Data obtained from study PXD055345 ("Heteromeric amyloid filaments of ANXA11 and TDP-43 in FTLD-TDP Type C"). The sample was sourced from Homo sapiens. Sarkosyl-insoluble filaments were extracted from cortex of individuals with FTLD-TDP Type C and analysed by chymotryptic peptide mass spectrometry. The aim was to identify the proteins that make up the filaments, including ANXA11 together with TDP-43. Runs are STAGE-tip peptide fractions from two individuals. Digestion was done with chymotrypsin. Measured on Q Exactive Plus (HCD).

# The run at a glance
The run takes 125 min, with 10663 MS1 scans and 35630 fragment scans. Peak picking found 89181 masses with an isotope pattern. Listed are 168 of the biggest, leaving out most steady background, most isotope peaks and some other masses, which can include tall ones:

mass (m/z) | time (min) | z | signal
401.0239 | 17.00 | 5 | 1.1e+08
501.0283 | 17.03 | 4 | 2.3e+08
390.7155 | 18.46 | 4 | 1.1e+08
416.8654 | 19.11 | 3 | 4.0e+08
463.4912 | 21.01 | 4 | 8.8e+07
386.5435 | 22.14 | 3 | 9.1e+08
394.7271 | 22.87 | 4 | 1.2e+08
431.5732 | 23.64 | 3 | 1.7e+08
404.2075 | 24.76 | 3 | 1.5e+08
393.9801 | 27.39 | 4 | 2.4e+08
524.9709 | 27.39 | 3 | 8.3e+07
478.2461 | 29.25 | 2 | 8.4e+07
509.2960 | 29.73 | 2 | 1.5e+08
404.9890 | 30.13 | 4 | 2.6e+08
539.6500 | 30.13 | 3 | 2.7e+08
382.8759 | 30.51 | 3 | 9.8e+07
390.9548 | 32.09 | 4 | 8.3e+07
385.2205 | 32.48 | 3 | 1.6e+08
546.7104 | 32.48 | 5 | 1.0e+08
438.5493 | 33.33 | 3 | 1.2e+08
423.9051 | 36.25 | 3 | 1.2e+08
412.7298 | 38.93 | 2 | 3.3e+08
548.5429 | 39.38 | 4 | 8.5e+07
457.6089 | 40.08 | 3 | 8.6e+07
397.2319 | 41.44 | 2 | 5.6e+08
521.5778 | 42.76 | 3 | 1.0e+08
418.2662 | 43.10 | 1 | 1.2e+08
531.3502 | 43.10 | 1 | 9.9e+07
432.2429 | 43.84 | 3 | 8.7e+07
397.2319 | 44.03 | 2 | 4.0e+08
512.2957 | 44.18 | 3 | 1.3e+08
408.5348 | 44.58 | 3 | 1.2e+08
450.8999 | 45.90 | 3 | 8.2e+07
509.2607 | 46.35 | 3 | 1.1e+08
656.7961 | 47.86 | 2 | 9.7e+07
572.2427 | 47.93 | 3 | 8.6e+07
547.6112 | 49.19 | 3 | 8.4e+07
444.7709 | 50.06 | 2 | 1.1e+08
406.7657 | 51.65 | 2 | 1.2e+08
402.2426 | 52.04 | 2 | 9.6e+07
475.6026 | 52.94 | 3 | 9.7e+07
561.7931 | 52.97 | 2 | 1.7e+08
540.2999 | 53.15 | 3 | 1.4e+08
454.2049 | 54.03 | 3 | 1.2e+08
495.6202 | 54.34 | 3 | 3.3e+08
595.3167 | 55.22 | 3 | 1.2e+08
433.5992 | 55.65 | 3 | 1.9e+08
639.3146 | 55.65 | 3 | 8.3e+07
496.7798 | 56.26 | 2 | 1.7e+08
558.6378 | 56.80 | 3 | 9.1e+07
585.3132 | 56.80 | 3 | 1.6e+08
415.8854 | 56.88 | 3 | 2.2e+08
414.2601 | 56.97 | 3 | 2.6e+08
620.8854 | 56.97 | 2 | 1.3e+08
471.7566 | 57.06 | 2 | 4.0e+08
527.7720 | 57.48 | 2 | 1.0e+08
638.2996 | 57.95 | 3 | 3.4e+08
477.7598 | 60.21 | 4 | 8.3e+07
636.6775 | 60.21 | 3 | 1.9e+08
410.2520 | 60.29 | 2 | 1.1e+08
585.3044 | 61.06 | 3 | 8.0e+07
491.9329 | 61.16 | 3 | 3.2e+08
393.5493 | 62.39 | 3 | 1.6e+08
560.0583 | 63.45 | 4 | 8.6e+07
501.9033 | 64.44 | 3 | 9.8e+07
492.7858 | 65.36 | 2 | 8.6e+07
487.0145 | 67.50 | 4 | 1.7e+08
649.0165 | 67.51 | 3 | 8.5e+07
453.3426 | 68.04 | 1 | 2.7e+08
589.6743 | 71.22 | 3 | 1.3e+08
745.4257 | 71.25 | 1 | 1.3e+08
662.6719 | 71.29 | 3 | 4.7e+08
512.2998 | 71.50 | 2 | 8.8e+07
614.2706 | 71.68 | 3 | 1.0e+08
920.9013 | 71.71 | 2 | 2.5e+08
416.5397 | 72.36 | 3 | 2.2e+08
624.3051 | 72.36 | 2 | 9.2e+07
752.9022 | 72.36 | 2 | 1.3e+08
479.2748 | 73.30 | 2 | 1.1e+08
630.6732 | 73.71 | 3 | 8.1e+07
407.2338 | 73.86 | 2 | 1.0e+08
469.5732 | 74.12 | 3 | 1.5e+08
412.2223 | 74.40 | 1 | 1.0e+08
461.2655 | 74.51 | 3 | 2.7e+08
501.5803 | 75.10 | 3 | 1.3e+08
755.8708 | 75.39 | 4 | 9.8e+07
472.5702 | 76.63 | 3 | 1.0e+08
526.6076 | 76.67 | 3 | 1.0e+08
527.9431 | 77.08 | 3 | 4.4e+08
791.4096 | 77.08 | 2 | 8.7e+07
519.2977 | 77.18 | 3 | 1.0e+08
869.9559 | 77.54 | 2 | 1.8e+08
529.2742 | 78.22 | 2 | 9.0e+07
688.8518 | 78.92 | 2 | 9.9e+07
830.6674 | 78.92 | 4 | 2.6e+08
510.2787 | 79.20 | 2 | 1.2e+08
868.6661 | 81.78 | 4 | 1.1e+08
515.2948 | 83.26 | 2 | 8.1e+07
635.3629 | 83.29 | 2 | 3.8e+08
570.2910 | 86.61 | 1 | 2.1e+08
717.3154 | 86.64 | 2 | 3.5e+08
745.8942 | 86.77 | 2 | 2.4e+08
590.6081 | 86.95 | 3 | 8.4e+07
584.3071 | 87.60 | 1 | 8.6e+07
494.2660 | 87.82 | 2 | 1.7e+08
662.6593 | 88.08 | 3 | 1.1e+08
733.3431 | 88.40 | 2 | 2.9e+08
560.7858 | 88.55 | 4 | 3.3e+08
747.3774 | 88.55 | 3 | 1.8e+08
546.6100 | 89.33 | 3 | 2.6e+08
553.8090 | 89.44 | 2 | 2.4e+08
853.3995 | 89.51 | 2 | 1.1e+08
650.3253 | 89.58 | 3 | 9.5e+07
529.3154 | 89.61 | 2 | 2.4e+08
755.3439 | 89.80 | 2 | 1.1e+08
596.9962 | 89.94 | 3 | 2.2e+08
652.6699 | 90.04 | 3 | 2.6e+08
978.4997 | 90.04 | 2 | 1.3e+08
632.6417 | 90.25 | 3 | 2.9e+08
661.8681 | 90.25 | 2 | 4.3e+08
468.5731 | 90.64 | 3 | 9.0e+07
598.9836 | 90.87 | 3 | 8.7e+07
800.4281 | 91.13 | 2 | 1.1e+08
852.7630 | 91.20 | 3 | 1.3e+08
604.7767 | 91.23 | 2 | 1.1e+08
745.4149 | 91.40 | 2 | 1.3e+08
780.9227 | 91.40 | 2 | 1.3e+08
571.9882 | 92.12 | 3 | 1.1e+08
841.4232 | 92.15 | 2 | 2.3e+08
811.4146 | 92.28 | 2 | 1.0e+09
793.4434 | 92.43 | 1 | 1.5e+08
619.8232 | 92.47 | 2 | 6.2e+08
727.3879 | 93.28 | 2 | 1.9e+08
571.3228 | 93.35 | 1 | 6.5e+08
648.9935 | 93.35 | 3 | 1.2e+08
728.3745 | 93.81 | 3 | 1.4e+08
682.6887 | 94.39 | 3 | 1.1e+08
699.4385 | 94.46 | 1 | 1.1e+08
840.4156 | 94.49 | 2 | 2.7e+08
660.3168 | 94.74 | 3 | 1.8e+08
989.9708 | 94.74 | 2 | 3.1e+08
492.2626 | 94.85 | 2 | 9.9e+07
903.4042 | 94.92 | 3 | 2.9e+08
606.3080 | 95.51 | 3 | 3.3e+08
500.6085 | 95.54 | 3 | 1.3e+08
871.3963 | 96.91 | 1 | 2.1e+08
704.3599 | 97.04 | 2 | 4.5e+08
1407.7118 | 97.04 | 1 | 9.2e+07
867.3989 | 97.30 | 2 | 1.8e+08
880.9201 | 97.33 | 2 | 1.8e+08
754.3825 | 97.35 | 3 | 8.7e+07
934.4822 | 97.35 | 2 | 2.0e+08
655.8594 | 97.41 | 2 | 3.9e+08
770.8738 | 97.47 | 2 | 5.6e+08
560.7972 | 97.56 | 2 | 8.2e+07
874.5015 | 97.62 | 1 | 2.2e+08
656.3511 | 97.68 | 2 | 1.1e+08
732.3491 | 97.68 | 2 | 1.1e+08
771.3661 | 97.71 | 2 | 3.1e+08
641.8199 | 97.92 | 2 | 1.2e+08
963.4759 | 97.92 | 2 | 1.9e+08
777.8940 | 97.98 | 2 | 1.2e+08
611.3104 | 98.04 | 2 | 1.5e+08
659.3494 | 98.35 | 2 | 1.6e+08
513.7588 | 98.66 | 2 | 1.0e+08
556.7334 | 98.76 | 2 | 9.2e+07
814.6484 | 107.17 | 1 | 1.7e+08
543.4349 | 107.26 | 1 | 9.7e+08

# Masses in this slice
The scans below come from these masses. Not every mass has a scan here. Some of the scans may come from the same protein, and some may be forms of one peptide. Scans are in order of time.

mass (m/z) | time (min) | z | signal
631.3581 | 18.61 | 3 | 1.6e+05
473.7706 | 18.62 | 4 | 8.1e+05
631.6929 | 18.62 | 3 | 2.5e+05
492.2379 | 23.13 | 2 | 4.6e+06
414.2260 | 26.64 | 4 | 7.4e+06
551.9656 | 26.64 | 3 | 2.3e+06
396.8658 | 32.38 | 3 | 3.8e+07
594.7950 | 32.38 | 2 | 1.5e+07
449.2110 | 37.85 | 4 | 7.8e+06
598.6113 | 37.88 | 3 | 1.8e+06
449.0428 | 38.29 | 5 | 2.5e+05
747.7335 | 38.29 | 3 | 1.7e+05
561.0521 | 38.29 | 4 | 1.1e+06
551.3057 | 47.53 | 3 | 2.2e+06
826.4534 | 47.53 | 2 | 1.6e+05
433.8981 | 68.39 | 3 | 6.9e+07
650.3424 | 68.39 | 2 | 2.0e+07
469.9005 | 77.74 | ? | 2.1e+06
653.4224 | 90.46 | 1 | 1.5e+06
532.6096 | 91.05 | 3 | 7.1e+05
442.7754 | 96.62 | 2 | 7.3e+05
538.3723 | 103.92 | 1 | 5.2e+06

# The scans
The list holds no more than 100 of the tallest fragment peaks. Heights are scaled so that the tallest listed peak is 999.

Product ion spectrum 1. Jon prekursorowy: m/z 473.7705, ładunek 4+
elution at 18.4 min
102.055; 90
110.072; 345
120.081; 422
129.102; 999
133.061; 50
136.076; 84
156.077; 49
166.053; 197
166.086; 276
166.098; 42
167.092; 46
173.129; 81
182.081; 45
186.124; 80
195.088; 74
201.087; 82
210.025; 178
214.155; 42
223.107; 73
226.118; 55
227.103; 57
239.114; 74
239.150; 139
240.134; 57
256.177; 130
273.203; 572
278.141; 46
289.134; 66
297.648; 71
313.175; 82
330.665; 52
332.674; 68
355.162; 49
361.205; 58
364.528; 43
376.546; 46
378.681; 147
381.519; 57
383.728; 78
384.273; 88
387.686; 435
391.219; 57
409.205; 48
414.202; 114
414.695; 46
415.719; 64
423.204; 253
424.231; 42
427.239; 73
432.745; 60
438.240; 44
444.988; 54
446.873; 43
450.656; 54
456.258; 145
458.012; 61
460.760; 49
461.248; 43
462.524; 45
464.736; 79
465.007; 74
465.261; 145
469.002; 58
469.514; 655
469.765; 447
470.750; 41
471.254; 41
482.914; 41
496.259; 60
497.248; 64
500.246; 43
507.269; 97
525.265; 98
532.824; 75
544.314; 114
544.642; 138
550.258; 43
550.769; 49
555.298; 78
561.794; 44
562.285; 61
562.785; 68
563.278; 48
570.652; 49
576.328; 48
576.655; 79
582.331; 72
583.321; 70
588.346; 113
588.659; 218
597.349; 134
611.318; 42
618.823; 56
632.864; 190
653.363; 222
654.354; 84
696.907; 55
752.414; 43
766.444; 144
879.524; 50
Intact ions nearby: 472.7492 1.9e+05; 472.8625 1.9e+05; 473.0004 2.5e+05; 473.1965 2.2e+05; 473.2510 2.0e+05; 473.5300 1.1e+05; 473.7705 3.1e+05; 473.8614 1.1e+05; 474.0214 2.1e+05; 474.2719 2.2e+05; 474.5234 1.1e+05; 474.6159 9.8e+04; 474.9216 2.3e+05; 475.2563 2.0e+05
Fragment ions: {"y1": 166.086, "y2": 223.107, "y5": 525.265, "y6": 653.363, "y7": 766.444, "y7++": 383.728, "y8": 879.524, "y10++": 532.824, "y11++": 597.349, "y12++": 632.864, "y13++": 696.907, "y16+++": 588.659, "b4": 500.246, "b9++": 507.269, "b16+++": 576.328, "y11-H2O++": 588.346, "b2-H2O": 226.118, "b2-NH3": 227.103, "b3-NH3": 355.162, "b5-NH3": 611.318, "b10-NH3++": 555.298, "p-NH3++++": 469.514, "int QQKA": 456.258, "imm(E)": 102.055, "imm(F)": 120.081, "y1 isotope": 167.092, "p-NH3++++ isotope": 469.765}
Ranked matches:
1. KDQQKAEGKIIKKSSGF | 0.99

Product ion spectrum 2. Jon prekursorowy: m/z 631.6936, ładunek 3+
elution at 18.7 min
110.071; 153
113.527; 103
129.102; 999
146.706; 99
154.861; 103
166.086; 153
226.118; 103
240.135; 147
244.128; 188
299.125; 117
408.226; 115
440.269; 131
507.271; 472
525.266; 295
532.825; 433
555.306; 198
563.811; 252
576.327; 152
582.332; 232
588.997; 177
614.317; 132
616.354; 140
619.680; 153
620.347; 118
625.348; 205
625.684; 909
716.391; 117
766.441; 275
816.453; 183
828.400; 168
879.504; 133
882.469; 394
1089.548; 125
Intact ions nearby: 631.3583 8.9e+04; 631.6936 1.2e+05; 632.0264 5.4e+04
Fragment ions: {"y1": 166.086, "y5": 525.266, "y7": 766.441, "y8++": 440.269, "y10++": 532.825, "b2": 244.128, "b9++": 507.271, "b10++": 563.811, "b11++": 620.347, "y15-NH3++": 816.453, "b2-H2O": 226.118, "b10-NH3++": 555.306, "p-H2O+++": 625.348, "p-NH3+++": 625.684}
Ranked matches:
1. KDQQKAEGKIIKKSSGF via the M+1 peak | 0.99

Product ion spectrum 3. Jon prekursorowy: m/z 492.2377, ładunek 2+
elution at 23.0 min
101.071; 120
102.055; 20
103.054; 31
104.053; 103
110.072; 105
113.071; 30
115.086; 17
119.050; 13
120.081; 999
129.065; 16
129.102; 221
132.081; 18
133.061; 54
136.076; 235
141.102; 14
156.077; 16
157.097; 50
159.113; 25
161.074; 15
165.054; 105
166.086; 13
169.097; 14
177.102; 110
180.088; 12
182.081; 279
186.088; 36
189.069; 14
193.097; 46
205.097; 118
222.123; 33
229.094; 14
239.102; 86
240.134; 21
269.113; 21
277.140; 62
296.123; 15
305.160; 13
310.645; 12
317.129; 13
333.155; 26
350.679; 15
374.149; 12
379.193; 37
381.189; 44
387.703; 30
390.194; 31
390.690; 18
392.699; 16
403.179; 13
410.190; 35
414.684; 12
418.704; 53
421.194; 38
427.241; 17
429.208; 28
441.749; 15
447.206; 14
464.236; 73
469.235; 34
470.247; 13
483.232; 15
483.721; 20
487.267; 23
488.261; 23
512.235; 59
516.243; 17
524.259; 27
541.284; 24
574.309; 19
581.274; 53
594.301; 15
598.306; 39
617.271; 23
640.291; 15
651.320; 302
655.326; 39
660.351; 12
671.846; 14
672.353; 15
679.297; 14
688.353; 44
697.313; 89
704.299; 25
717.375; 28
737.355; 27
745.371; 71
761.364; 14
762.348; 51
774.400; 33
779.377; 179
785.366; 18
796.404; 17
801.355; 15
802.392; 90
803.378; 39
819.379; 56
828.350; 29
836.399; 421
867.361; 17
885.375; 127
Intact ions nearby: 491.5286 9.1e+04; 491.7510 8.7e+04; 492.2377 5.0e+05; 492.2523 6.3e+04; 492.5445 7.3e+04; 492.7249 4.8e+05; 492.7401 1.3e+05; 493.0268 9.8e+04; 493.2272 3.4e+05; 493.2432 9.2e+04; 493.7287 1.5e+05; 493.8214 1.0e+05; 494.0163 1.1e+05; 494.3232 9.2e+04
Fragment ions: {"y1": 182.081, "y2": 239.102, "y3": 296.123, "y6": 594.301, "y7": 651.320, "y8": 779.377, "y8++": 390.194, "y9": 836.399, "y9++": 418.704, "b2": 205.097, "b3": 333.155, "b5": 574.309, "b7": 688.353, "b8": 745.371, "b9": 802.392, "y8-NH3": 762.348, "y9-NH3": 819.379, "y9-NH3++": 410.190, "b9-NH3": 785.366, "b9-H2O++": 392.699, "a2": 177.102, "a3": 305.160, "a8": 717.375, "a9": 774.400, "p-H2O++": 483.232, "p-NH3++": 483.721, "int GQ": 186.088, "int GGGG": 229.094, "int GQGR[Dimethyl]": 427.241, "imm(Q)": 101.071, "imm(F)": 120.081, "imm(Y)": 136.076}
Ranked matches:
1. FGQGR[Dimethyl]GGGGY | 0.90

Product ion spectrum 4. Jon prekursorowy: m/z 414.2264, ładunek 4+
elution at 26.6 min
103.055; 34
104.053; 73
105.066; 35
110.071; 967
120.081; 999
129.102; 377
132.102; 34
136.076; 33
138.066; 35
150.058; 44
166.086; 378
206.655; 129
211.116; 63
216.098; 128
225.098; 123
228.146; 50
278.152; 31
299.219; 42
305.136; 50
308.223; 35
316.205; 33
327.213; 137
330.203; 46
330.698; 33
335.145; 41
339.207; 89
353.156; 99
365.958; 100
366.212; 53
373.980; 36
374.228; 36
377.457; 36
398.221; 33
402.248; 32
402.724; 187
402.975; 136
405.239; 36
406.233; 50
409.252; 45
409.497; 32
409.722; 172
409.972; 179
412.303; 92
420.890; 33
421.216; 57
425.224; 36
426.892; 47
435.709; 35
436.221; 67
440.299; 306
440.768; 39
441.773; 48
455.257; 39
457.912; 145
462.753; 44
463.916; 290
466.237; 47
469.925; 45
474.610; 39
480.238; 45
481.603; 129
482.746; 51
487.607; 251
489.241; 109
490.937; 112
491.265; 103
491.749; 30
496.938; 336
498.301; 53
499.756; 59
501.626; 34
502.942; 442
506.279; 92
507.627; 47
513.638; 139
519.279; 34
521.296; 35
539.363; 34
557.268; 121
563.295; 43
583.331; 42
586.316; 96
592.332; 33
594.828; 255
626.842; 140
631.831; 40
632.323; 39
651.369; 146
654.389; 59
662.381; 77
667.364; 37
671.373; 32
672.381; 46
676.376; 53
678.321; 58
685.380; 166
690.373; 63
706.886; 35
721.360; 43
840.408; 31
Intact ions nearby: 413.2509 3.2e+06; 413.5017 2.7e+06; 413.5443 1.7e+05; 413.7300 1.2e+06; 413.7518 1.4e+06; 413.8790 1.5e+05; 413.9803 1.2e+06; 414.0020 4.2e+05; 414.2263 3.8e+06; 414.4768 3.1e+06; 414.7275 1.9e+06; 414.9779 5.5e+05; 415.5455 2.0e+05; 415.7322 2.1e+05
Fragment ions: {"y1": 166.086, "y5++": 339.207, "y9++": 594.828, "y10++": 651.369, "y12+++": 506.279, "b2": 225.098, "b3": 353.156, "b4": 466.237, "b5": 563.295, "b8++": 489.241, "b10+++": 421.216, "b11+++": 463.916, "b12+++": 496.938, "y5-NH3++": 330.698, "y9-NH3++": 586.316, "y11-NH3++": 706.886, "b3-H2O": 335.145, "b8-H2O++": 480.238, "p-H2O++++": 409.722, "p-NH3++++": 409.972, "int SQ": 216.098, "imm(H)": 110.071, "imm(F)": 120.081}
Ranked matches:
1. HSQIPREEQRKVF | 0.99

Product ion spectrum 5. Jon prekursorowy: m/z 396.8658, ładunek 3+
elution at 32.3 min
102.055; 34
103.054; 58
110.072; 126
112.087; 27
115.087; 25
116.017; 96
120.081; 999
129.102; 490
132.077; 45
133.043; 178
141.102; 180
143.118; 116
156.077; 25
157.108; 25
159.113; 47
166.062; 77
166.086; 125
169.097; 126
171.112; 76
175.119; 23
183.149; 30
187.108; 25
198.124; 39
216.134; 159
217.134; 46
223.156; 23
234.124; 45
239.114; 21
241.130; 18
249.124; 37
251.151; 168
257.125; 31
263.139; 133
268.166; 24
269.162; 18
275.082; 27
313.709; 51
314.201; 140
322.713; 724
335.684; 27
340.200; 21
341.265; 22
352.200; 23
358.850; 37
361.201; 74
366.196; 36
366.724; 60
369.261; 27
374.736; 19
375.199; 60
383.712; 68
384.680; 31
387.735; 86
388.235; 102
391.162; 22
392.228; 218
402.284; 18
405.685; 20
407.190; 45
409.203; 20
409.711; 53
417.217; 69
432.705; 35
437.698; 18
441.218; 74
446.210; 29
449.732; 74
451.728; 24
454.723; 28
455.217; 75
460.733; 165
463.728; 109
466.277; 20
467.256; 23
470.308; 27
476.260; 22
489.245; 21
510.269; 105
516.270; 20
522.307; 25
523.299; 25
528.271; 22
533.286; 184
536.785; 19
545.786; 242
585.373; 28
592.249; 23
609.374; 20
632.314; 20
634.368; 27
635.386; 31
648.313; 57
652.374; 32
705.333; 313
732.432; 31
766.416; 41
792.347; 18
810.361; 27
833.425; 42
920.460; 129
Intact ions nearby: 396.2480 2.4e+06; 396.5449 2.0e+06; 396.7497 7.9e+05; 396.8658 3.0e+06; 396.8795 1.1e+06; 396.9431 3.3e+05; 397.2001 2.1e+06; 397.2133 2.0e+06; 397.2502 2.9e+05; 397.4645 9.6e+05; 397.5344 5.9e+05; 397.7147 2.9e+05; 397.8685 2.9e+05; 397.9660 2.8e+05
Fragment ions: {"y1": 166.086, "y2": 263.139, "b2": 251.151, "b4": 466.277, "b6": 652.374, "b7": 766.416, "b7++": 383.712, "b8++": 463.728, "y7-H2O": 792.347, "b6-H2O": 634.368, "b7-NH3++": 375.199, "b8-H2O++": 454.723, "b8-NH3++": 455.217, "a2": 223.156, "imm(H)": 110.072, "imm(F)": 120.081, "imm(C(cam))": 133.043}
Ranked matches:
1. IHKSSVNC[Carbamidomethyl]PF | 0.99
Probably mixed in: PAVSKGDGMRGL, charge 3, m/z 396.54; its peaks: b2 169.097, b3 268.166, y4 476.260, y5 533.286, y6 648.313, y7 705.333, y8 833.425, y9 920.460

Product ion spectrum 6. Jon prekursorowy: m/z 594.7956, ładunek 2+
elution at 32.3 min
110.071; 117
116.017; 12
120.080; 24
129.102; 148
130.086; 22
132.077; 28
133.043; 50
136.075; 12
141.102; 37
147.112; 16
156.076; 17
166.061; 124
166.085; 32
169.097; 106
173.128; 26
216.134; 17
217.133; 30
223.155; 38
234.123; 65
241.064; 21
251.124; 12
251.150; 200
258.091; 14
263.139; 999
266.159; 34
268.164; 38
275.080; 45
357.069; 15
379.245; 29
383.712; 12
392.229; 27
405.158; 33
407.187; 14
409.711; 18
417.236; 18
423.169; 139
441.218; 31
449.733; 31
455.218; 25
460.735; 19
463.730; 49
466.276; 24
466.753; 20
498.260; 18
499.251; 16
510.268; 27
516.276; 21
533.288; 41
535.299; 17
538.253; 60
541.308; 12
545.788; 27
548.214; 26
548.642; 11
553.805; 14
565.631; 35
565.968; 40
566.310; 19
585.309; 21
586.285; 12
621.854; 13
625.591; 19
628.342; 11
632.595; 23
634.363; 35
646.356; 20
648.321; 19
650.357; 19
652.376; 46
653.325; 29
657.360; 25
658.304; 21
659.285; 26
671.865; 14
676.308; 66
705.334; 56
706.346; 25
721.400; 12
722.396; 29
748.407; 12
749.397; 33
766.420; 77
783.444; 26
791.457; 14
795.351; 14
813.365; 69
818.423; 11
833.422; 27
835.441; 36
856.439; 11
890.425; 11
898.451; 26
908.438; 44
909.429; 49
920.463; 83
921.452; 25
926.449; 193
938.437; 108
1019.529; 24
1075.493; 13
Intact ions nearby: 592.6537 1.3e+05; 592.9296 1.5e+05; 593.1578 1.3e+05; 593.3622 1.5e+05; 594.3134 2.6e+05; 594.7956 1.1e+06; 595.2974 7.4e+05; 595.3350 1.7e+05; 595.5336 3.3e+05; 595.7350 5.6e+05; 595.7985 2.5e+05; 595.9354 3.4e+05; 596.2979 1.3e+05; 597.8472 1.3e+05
The same neutral mass as scan 5, at another charge and at about the same time. Recurring here: scan 5's b2, b4, b6, b7, b7++, b8++, y1 and y2.
Fragment ions: {"y1": 166.085, "y2": 263.139, "y3": 423.169, "y8": 938.437, "y9": 1075.493, "y9++": 538.253, "b2": 251.150, "b3": 379.245, "b4": 466.276, "b6": 652.376, "b7": 766.420, "b7++": 383.712, "b8": 926.449, "b8++": 463.730, "y3-H2O": 405.158, "b5-H2O": 535.299, "b6-H2O": 634.363, "b7-H2O": 748.407, "b7-NH3": 749.397, "b8-H2O": 908.438, "b8-NH3": 909.429, "b8-NH3++": 455.218, "a2": 223.155, "a8": 898.451, "p-NH3++": 586.285, "int KS": 216.134, "int C[Carbamidomethyl]P": 258.091, "int HK": 266.159, "int NC[Carbamidomethyl]": 275.080, "imm(H)": 110.071, "imm(F)": 120.080, "imm(C(cam))": 133.043}
Ranked matches:
1. IHKSSVNC[Carbamidomethyl]PF | 0.99

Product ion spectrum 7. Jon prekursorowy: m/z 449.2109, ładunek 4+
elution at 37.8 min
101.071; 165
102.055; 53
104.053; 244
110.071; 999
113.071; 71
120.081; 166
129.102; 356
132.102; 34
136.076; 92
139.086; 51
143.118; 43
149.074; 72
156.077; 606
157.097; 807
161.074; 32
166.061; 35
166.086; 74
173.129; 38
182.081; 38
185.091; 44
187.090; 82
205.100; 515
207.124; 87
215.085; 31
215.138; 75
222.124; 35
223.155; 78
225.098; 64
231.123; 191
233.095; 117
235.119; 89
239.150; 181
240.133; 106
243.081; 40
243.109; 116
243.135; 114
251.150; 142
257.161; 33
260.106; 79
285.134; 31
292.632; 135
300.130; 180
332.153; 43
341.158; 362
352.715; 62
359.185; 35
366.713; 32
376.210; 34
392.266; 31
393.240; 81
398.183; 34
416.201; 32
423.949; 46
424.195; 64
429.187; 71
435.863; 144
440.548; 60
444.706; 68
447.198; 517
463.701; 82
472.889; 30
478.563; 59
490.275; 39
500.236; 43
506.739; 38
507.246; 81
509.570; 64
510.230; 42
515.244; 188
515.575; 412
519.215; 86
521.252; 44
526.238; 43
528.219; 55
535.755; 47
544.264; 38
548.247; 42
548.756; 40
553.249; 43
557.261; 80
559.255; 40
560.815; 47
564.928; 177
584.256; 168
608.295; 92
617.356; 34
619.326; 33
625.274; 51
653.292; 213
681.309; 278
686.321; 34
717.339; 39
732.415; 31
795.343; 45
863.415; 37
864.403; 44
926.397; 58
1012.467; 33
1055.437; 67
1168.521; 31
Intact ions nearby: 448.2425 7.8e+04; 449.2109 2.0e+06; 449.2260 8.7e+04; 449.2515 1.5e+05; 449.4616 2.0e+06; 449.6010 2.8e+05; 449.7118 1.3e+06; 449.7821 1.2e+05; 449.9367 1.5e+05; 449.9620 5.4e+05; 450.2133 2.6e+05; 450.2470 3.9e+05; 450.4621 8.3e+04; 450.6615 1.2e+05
Fragment ions: {"y1": 156.077, "y2": 243.109, "y3": 300.130, "y4": 447.198, "y5": 584.256, "y5++": 292.632, "y6": 681.309, "y6++": 341.158, "y7++": 398.183, "y8": 926.397, "y8++": 463.701, "y9": 1055.437, "y9++": 528.219, "y10": 1168.521, "y11++": 653.292, "y11+++": 435.863, "y12++": 717.339, "y12+++": 478.563, "y13+++": 521.252, "y14+++": 564.928, "y14++++": 423.949, "b2": 233.095, "b8++": 500.236, "b9++": 557.261, "y2-H2O": 225.098, "y4-H2O": 429.187, "y6-H2O++": 332.153, "y9-H2O++": 519.215, "b2-H2O": 215.085, "b5-H2O": 608.295, "a2": 205.100, "p-H2O++++": 444.706, "int PH-CO": 207.124, "int LE-CO": 215.138, "int HL-CO": 223.155, "int PH": 235.119, "int LE": 243.135, "int HL": 251.150, "int QK": 257.161, "int MQ": 260.106, "int HF": 285.134, "int PHFGS": 526.238, "imm(Q)": 101.071, "imm(E)": 102.055, "imm(M)": 104.053, "imm(H)": 110.071, "imm(F)": 120.081}
Ranked matches:
1. TMQKHLEMNPHFGSH | 0.99

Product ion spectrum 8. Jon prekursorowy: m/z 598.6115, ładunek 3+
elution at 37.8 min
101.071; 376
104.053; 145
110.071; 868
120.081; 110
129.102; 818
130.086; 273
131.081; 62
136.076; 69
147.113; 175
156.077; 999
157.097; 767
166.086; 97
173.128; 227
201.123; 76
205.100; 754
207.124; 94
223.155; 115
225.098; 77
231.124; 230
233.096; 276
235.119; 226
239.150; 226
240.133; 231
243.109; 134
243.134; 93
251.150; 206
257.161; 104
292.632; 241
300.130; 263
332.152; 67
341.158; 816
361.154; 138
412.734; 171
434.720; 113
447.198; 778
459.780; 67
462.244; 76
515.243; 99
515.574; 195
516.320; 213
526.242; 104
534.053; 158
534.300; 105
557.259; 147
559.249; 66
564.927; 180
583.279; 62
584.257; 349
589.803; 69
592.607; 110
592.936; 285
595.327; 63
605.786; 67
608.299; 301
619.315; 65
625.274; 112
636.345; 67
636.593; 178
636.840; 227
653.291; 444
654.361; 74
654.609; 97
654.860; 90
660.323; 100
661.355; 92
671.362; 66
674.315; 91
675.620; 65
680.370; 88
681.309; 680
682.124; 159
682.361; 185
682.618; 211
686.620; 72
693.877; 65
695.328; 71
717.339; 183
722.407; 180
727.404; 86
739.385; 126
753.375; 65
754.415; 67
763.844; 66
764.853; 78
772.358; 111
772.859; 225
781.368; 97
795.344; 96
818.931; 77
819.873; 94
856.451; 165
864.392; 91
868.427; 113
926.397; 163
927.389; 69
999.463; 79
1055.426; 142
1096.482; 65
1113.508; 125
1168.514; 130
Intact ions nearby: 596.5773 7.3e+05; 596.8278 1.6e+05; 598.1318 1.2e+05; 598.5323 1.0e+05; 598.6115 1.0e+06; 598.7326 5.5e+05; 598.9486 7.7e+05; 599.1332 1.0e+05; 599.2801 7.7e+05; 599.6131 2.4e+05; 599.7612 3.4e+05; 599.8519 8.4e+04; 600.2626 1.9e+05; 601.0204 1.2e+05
Same neutral mass as scan 7, in a different charge state and at about the same time. Shared peaks include scan 7's y6, y6++, y8, y9, y10, y11++, y12++ and y14+++.
Fragment ions: {"y1": 156.077, "y2": 243.109, "y3": 300.130, "y4": 447.198, "y5": 584.257, "y5++": 292.632, "y6": 681.309, "y6++": 341.158, "y7": 795.344, "y8": 926.397, "y9": 1055.426, "y10": 1168.514, "y11++": 653.291, "y12++": 717.339, "y13++": 781.368, "y14+++": 564.927, "b2": 233.096, "b3": 361.154, "b6": 739.385, "b7": 868.427, "b7++": 434.720, "b8": 999.463, "b9": 1113.508, "b9++": 557.259, "b10++": 605.786, "b11++": 674.315, "b14++": 819.873, "y2-H2O": 225.098, "y6-H2O++": 332.152, "y13-H2O++": 772.358, "y13-NH3++": 772.859, "b5-H2O": 608.299, "b9-NH3": 1096.482, "a2": 205.100, "p-H2O+++": 592.607, "p-NH3+++": 592.936, "int PH-CO": 207.124, "int HL-CO": 223.155, "int PH": 235.119, "int LE": 243.134, "int HL": 251.150, "int QK": 257.161, "int PHFGS": 526.242, "imm(Q)": 101.071, "imm(M)": 104.053, "imm(H)": 110.071, "imm(F)": 120.081}
Ranked matches:
1. TMQKHLEMNPHFGSH | 0.99

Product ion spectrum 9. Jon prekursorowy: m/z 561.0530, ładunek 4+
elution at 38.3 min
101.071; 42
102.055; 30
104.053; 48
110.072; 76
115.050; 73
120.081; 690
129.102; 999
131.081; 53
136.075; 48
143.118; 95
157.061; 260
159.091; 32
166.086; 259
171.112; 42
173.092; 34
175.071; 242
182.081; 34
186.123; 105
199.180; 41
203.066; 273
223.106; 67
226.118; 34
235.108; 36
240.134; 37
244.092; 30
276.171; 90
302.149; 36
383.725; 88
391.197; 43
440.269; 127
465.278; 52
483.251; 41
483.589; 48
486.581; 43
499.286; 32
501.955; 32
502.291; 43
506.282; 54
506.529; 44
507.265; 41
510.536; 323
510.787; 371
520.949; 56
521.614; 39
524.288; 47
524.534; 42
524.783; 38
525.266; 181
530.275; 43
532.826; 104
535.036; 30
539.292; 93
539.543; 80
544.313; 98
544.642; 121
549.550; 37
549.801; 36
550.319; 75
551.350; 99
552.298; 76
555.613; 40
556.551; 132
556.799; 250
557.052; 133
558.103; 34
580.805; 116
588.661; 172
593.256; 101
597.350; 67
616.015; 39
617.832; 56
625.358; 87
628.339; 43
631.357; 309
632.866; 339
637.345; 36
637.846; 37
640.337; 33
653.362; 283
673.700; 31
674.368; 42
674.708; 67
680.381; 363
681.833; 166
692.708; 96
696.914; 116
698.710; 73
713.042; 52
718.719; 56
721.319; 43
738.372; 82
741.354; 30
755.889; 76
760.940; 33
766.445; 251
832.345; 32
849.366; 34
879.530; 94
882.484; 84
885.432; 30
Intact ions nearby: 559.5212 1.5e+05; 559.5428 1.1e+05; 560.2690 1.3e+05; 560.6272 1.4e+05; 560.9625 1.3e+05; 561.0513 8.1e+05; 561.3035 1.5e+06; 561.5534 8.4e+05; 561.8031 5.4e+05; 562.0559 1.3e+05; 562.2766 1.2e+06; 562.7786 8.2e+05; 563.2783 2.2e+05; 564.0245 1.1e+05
Relative to scan 1, this peptide measures about 349.13 Da heavier. Recurring here: that scan's y7, y7++, y8, y10++, y11++, y12++, y13++ and y16+++. Shifted by that mass, divided by the ion's charge: that scan's b4 to 849.366 (b7 here), b9++ to 681.833 (b12++ here), b16+++ to 692.708 (b19+++ here).
Fragment ions: {"y1": 166.086, "y2": 223.106, "y5": 525.266, "y6": 653.362, "y7": 766.445, "y7++": 383.725, "y8": 879.530, "y8++": 440.269, "y10++": 532.826, "y11++": 597.350, "y12++": 632.866, "y13++": 696.914, "y14++": 760.940, "y15+++": 550.319, "y16++": 882.484, "y16+++": 588.661, "y17+++": 631.357, "y18+++": 680.381, "y18++++": 510.536, "y19+++": 718.719, "y19++++": 539.292, "b2": 203.066, "b5": 593.256, "b6": 721.319, "b7": 849.366, "b12++": 681.833, "b13++": 738.372, "b18+++": 673.700, "b19+++": 692.708, "b7-NH3": 832.345, "a2": 175.071, "p-H2O++++": 556.551, "p-NH3++++": 556.799, "int GK": 186.123, "int DQ": 244.092, "int FK": 276.171, "int DFK": 391.197, "imm(Q)": 101.071, "imm(E)": 102.055, "imm(F)": 120.081, "y18++++ isotope": 510.787, "y19++++ isotope": 539.543, "p-NH3++++ isotope": 557.052}
Ranked matches:
1. SDFKDQQKAEGKIIKKSSGF | 0.99

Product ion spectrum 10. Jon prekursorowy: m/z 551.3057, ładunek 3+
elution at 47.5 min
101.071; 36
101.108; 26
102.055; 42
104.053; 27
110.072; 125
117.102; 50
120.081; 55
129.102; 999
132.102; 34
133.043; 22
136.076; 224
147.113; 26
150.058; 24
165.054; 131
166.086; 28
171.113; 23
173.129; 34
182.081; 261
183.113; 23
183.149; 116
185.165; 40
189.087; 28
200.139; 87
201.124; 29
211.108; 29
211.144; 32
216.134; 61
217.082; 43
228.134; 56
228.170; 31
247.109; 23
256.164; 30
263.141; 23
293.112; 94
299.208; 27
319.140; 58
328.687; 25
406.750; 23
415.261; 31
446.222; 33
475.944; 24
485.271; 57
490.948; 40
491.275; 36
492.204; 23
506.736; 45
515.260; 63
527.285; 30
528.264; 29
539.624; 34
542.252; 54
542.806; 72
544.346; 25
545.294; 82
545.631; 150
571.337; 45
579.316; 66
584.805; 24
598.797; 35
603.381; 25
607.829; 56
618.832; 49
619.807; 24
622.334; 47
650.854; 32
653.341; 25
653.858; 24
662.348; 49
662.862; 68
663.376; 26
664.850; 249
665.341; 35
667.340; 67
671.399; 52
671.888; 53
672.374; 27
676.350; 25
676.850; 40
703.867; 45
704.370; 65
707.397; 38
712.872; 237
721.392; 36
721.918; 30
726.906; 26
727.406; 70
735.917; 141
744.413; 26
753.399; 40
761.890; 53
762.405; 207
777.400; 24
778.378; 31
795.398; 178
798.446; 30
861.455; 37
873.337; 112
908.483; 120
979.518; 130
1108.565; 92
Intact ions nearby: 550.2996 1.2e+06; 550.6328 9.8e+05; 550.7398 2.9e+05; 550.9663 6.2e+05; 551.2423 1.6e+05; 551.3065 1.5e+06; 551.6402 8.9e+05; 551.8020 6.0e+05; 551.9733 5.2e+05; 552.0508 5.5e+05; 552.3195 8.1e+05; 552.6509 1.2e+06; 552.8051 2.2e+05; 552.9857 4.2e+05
Fragment ions: {"y1": 182.081, "y5": 667.340, "y6": 795.398, "y7": 908.483, "y8": 979.518, "y9": 1108.565, "y10++": 618.832, "y11++": 662.348, "y12++": 712.872, "y13++": 762.405, "b2": 228.170, "b5": 544.346, "b10++": 571.337, "b12++": 671.399, "b13++": 735.917, "y2-H2O": 293.112, "y6-NH3": 778.378, "y11-H2O++": 653.341, "y12-H2O++": 703.867, "y13-H2O++": 753.399, "b2-NH3": 211.144, "b6-NH3++": 328.687, "b13-H2O++": 726.906, "a1": 101.108, "p-NH3+++": 545.631, "int TSKE": 446.222, "imm(Q)": 101.071, "imm(E)": 102.055, "imm(Y)": 136.076, "y12-H2O++ isotope": 704.370}
Ranked matches:
1. KVTSKEALQRISEY | 0.99

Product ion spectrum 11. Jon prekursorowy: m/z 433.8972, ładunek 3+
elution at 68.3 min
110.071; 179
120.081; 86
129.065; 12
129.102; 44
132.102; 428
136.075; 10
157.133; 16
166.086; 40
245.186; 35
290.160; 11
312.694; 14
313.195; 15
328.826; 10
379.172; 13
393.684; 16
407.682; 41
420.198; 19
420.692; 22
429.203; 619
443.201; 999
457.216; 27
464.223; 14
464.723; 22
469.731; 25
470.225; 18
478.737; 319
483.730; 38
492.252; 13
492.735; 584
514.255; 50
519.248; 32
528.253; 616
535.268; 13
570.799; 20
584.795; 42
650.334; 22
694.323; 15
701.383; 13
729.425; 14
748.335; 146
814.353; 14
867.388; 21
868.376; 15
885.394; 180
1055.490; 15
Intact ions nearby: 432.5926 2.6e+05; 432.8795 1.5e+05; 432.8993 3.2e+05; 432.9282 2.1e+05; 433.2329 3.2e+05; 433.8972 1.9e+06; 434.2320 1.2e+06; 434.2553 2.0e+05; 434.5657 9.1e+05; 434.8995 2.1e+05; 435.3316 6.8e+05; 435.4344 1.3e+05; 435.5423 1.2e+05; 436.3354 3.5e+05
Fragment ions: {"y1": 132.102, "y2": 245.186, "b2": 129.065, "b7": 748.335, "b8": 885.394, "b8++": 443.201, "b9++": 492.735, "b10": 1055.490, "b10++": 528.253, "b11++": 584.795, "b8-H2O": 867.388, "b9-H2O++": 483.730, "b10-H2O++": 519.248, "imm(H)": 110.071, "imm(F)": 120.081}
Ranked matches:
1. AGNRFSDHVALL | 0.99

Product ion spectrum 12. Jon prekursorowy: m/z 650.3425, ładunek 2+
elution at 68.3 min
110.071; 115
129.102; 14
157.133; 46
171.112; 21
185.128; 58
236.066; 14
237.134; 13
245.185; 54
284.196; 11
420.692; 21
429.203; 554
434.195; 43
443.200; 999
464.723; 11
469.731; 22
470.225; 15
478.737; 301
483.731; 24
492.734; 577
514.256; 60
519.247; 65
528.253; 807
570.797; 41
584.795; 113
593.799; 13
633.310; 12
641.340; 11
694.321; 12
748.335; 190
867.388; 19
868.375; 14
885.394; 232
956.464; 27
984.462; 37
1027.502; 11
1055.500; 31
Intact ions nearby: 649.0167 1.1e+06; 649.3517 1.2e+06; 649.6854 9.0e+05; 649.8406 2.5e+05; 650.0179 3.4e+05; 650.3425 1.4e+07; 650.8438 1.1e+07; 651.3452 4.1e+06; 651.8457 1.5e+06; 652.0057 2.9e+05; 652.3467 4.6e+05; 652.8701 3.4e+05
The same neutral mass as scan 11, in a different charge state and at about the same time. The peaks in common include scan 11's b7, b8, b8++, b9++, b10, b10++, b11++ and y2.
Fragment ions: {"y2": 245.185, "b6": 633.310, "b7": 748.335, "b8": 885.394, "b8++": 443.200, "b9": 984.462, "b9++": 492.734, "b10": 1055.500, "b10++": 528.253, "b11++": 584.795, "b8-H2O": 867.388, "b8-NH3": 868.375, "b8-H2O++": 434.195, "b9-H2O++": 483.731, "b10-H2O++": 519.247, "a9": 956.464, "a10": 1027.502, "p-H2O++": 641.340, "int AL-CO": 157.133, "int VA": 171.112, "int AL": 185.128, "int HV": 237.134, "int VAL": 284.196, "imm(H)": 110.071}
Ranked matches:
1. AGNRFSDHVALL | 0.99

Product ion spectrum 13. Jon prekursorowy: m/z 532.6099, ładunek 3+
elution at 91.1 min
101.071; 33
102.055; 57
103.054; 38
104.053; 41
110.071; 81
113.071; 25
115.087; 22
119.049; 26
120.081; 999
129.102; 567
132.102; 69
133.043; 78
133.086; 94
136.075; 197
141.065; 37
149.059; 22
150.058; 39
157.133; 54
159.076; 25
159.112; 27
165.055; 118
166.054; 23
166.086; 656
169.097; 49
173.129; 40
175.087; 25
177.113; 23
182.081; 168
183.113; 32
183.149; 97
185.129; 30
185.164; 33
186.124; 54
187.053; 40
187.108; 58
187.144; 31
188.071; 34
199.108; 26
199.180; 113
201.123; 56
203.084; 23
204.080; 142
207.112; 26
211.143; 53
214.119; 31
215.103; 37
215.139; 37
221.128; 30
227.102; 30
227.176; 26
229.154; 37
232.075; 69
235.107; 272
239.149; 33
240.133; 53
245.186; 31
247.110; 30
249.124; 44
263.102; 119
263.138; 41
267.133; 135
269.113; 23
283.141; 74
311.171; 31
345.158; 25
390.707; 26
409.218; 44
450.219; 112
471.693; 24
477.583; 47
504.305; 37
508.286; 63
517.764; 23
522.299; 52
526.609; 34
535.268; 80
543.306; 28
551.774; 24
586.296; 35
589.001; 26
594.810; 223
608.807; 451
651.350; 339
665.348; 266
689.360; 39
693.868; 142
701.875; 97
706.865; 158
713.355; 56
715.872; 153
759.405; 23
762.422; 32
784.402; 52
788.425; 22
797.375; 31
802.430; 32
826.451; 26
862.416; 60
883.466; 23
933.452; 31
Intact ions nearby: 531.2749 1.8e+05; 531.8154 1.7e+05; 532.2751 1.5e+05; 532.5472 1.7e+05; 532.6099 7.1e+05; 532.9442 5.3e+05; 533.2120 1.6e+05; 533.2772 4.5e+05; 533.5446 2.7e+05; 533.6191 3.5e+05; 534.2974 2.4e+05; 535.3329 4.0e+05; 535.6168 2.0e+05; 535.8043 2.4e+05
Fragment ions: {"y1": 166.086, "y2": 267.133, "b2": 159.076, "b7": 784.402, "b8++": 450.219, "b10++": 535.268, "b11++": 608.807, "b12++": 665.348, "b13++": 715.872, "y2-H2O": 249.124, "b2-H2O": 141.065, "b13-H2O++": 706.865, "p-H2O+++": 526.609, "imm(E)": 102.055, "imm(F)": 120.081}
Ranked matches:
1. TGPRERSDLGFITF | 0.95

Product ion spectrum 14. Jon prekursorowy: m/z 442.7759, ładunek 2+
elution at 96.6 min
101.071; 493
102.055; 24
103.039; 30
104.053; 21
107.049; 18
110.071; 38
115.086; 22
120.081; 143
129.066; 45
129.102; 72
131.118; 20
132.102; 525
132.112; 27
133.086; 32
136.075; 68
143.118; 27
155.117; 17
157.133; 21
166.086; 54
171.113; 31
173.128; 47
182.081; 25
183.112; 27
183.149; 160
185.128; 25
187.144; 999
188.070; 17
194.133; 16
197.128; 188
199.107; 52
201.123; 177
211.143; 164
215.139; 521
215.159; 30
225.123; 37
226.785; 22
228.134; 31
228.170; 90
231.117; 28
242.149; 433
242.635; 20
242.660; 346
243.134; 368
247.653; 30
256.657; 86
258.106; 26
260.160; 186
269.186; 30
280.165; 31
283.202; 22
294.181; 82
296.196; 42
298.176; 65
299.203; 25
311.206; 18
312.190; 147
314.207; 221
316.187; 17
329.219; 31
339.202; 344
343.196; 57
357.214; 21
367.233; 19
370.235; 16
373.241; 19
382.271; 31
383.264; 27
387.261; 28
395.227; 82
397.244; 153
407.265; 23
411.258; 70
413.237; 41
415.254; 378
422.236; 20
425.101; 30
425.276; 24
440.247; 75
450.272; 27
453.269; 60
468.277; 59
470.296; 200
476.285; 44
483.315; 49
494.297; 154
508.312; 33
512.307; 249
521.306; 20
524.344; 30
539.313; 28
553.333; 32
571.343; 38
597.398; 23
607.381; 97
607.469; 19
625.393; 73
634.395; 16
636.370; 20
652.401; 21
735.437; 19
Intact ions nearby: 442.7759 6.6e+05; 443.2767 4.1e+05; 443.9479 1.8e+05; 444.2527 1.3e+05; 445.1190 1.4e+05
Fragment ions: {"y1": 132.102, "y2": 260.160, "y3": 373.241, "y4": 470.296, "y5": 571.343, "b2": 215.139, "b3": 314.207, "b4": 415.254, "b5": 512.307, "b6": 625.393, "y2-H2O": 242.149, "y2-NH3": 243.134, "y4-NH3": 453.269, "y5-H2O": 553.333, "y6-H2O": 652.401, "b2-H2O": 197.128, "b3-H2O": 296.196, "b4-H2O": 397.244, "b5-H2O": 494.297, "b6-H2O": 607.381, "b7-H2O": 735.437, "a2": 187.144, "a4": 387.261, "a6": 597.398, "int TP-CO": 171.113, "int VT-CO": 173.128, "int VT-H2O": 183.112, "int PL-CO": 183.149, "int TP": 199.107, "int VT": 201.123, "int PL": 211.143, "int VTP-H2O": 280.165, "int TPL-H2O": 294.181, "int VTP": 298.176, "int TPL": 312.190, "int PLQ": 339.202, "int LVTP": 411.258, "int TPLQ": 440.247, "imm(Q)": 101.071}
Ranked matches:
1. TLVTPLQL | 0.99

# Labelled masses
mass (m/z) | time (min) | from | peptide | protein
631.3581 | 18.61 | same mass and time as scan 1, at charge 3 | KDQQKAEGKIIKKSSGF | DDX46
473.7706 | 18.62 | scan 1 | KDQQKAEGKIIKKSSGF | DDX46
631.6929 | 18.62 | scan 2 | KDQQKAEGKIIKKSSGF via the M+1 peak | DDX46
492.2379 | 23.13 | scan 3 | FGQGR[Dimethyl]GGGGY | DHX9
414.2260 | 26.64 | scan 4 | HSQIPREEQRKVF | DHX9
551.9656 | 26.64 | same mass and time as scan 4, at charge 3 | HSQIPREEQRKVF | DHX9
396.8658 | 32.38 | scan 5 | IHKSSVNC[Carbamidomethyl]PF | DHX9
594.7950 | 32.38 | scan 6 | IHKSSVNC[Carbamidomethyl]PF | DHX9
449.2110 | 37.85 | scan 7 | TMQKHLEMNPHFGSH | DHX9
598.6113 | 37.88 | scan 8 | TMQKHLEMNPHFGSH | DHX9
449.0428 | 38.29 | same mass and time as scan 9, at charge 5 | SDFKDQQKAEGKIIKKSSGF | DDX46
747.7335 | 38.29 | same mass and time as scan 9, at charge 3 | SDFKDQQKAEGKIIKKSSGF | DDX46
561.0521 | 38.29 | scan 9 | SDFKDQQKAEGKIIKKSSGF | DDX46
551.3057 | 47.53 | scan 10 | KVTSKEALQRISEY | DDX46
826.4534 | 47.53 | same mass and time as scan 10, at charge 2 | KVTSKEALQRISEY | DDX46
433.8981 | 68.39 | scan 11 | AGNRFSDHVALL | DHX9
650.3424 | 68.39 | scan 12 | AGNRFSDHVALL | DHX9
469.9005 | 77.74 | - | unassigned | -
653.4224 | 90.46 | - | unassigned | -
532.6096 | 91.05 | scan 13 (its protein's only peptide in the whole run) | TGPRERSDLGFITF | SPCS3 (rests on one peptide)
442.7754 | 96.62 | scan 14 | TLVTPLQL | DHX9
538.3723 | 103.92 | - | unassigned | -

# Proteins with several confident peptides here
- Scans 1, 2, 9 and 10: 3 peptides of Probable ATP-dependent RNA helicase DDX46 (DDX46, Q7L014). These scans cover residues 754-773 and 948-961 of its 1031 residues.
- Scans 3, 4, 5, 6, 7, 8, 11, 12 and 14: 6 peptides of ATP-dependent RNA helicase A (DHX9, Q08211). These scans cover residues 665-679, 687-699, 908-919, 1022-1031, 1060-1067 and 1261-1270 of its 1270 residues.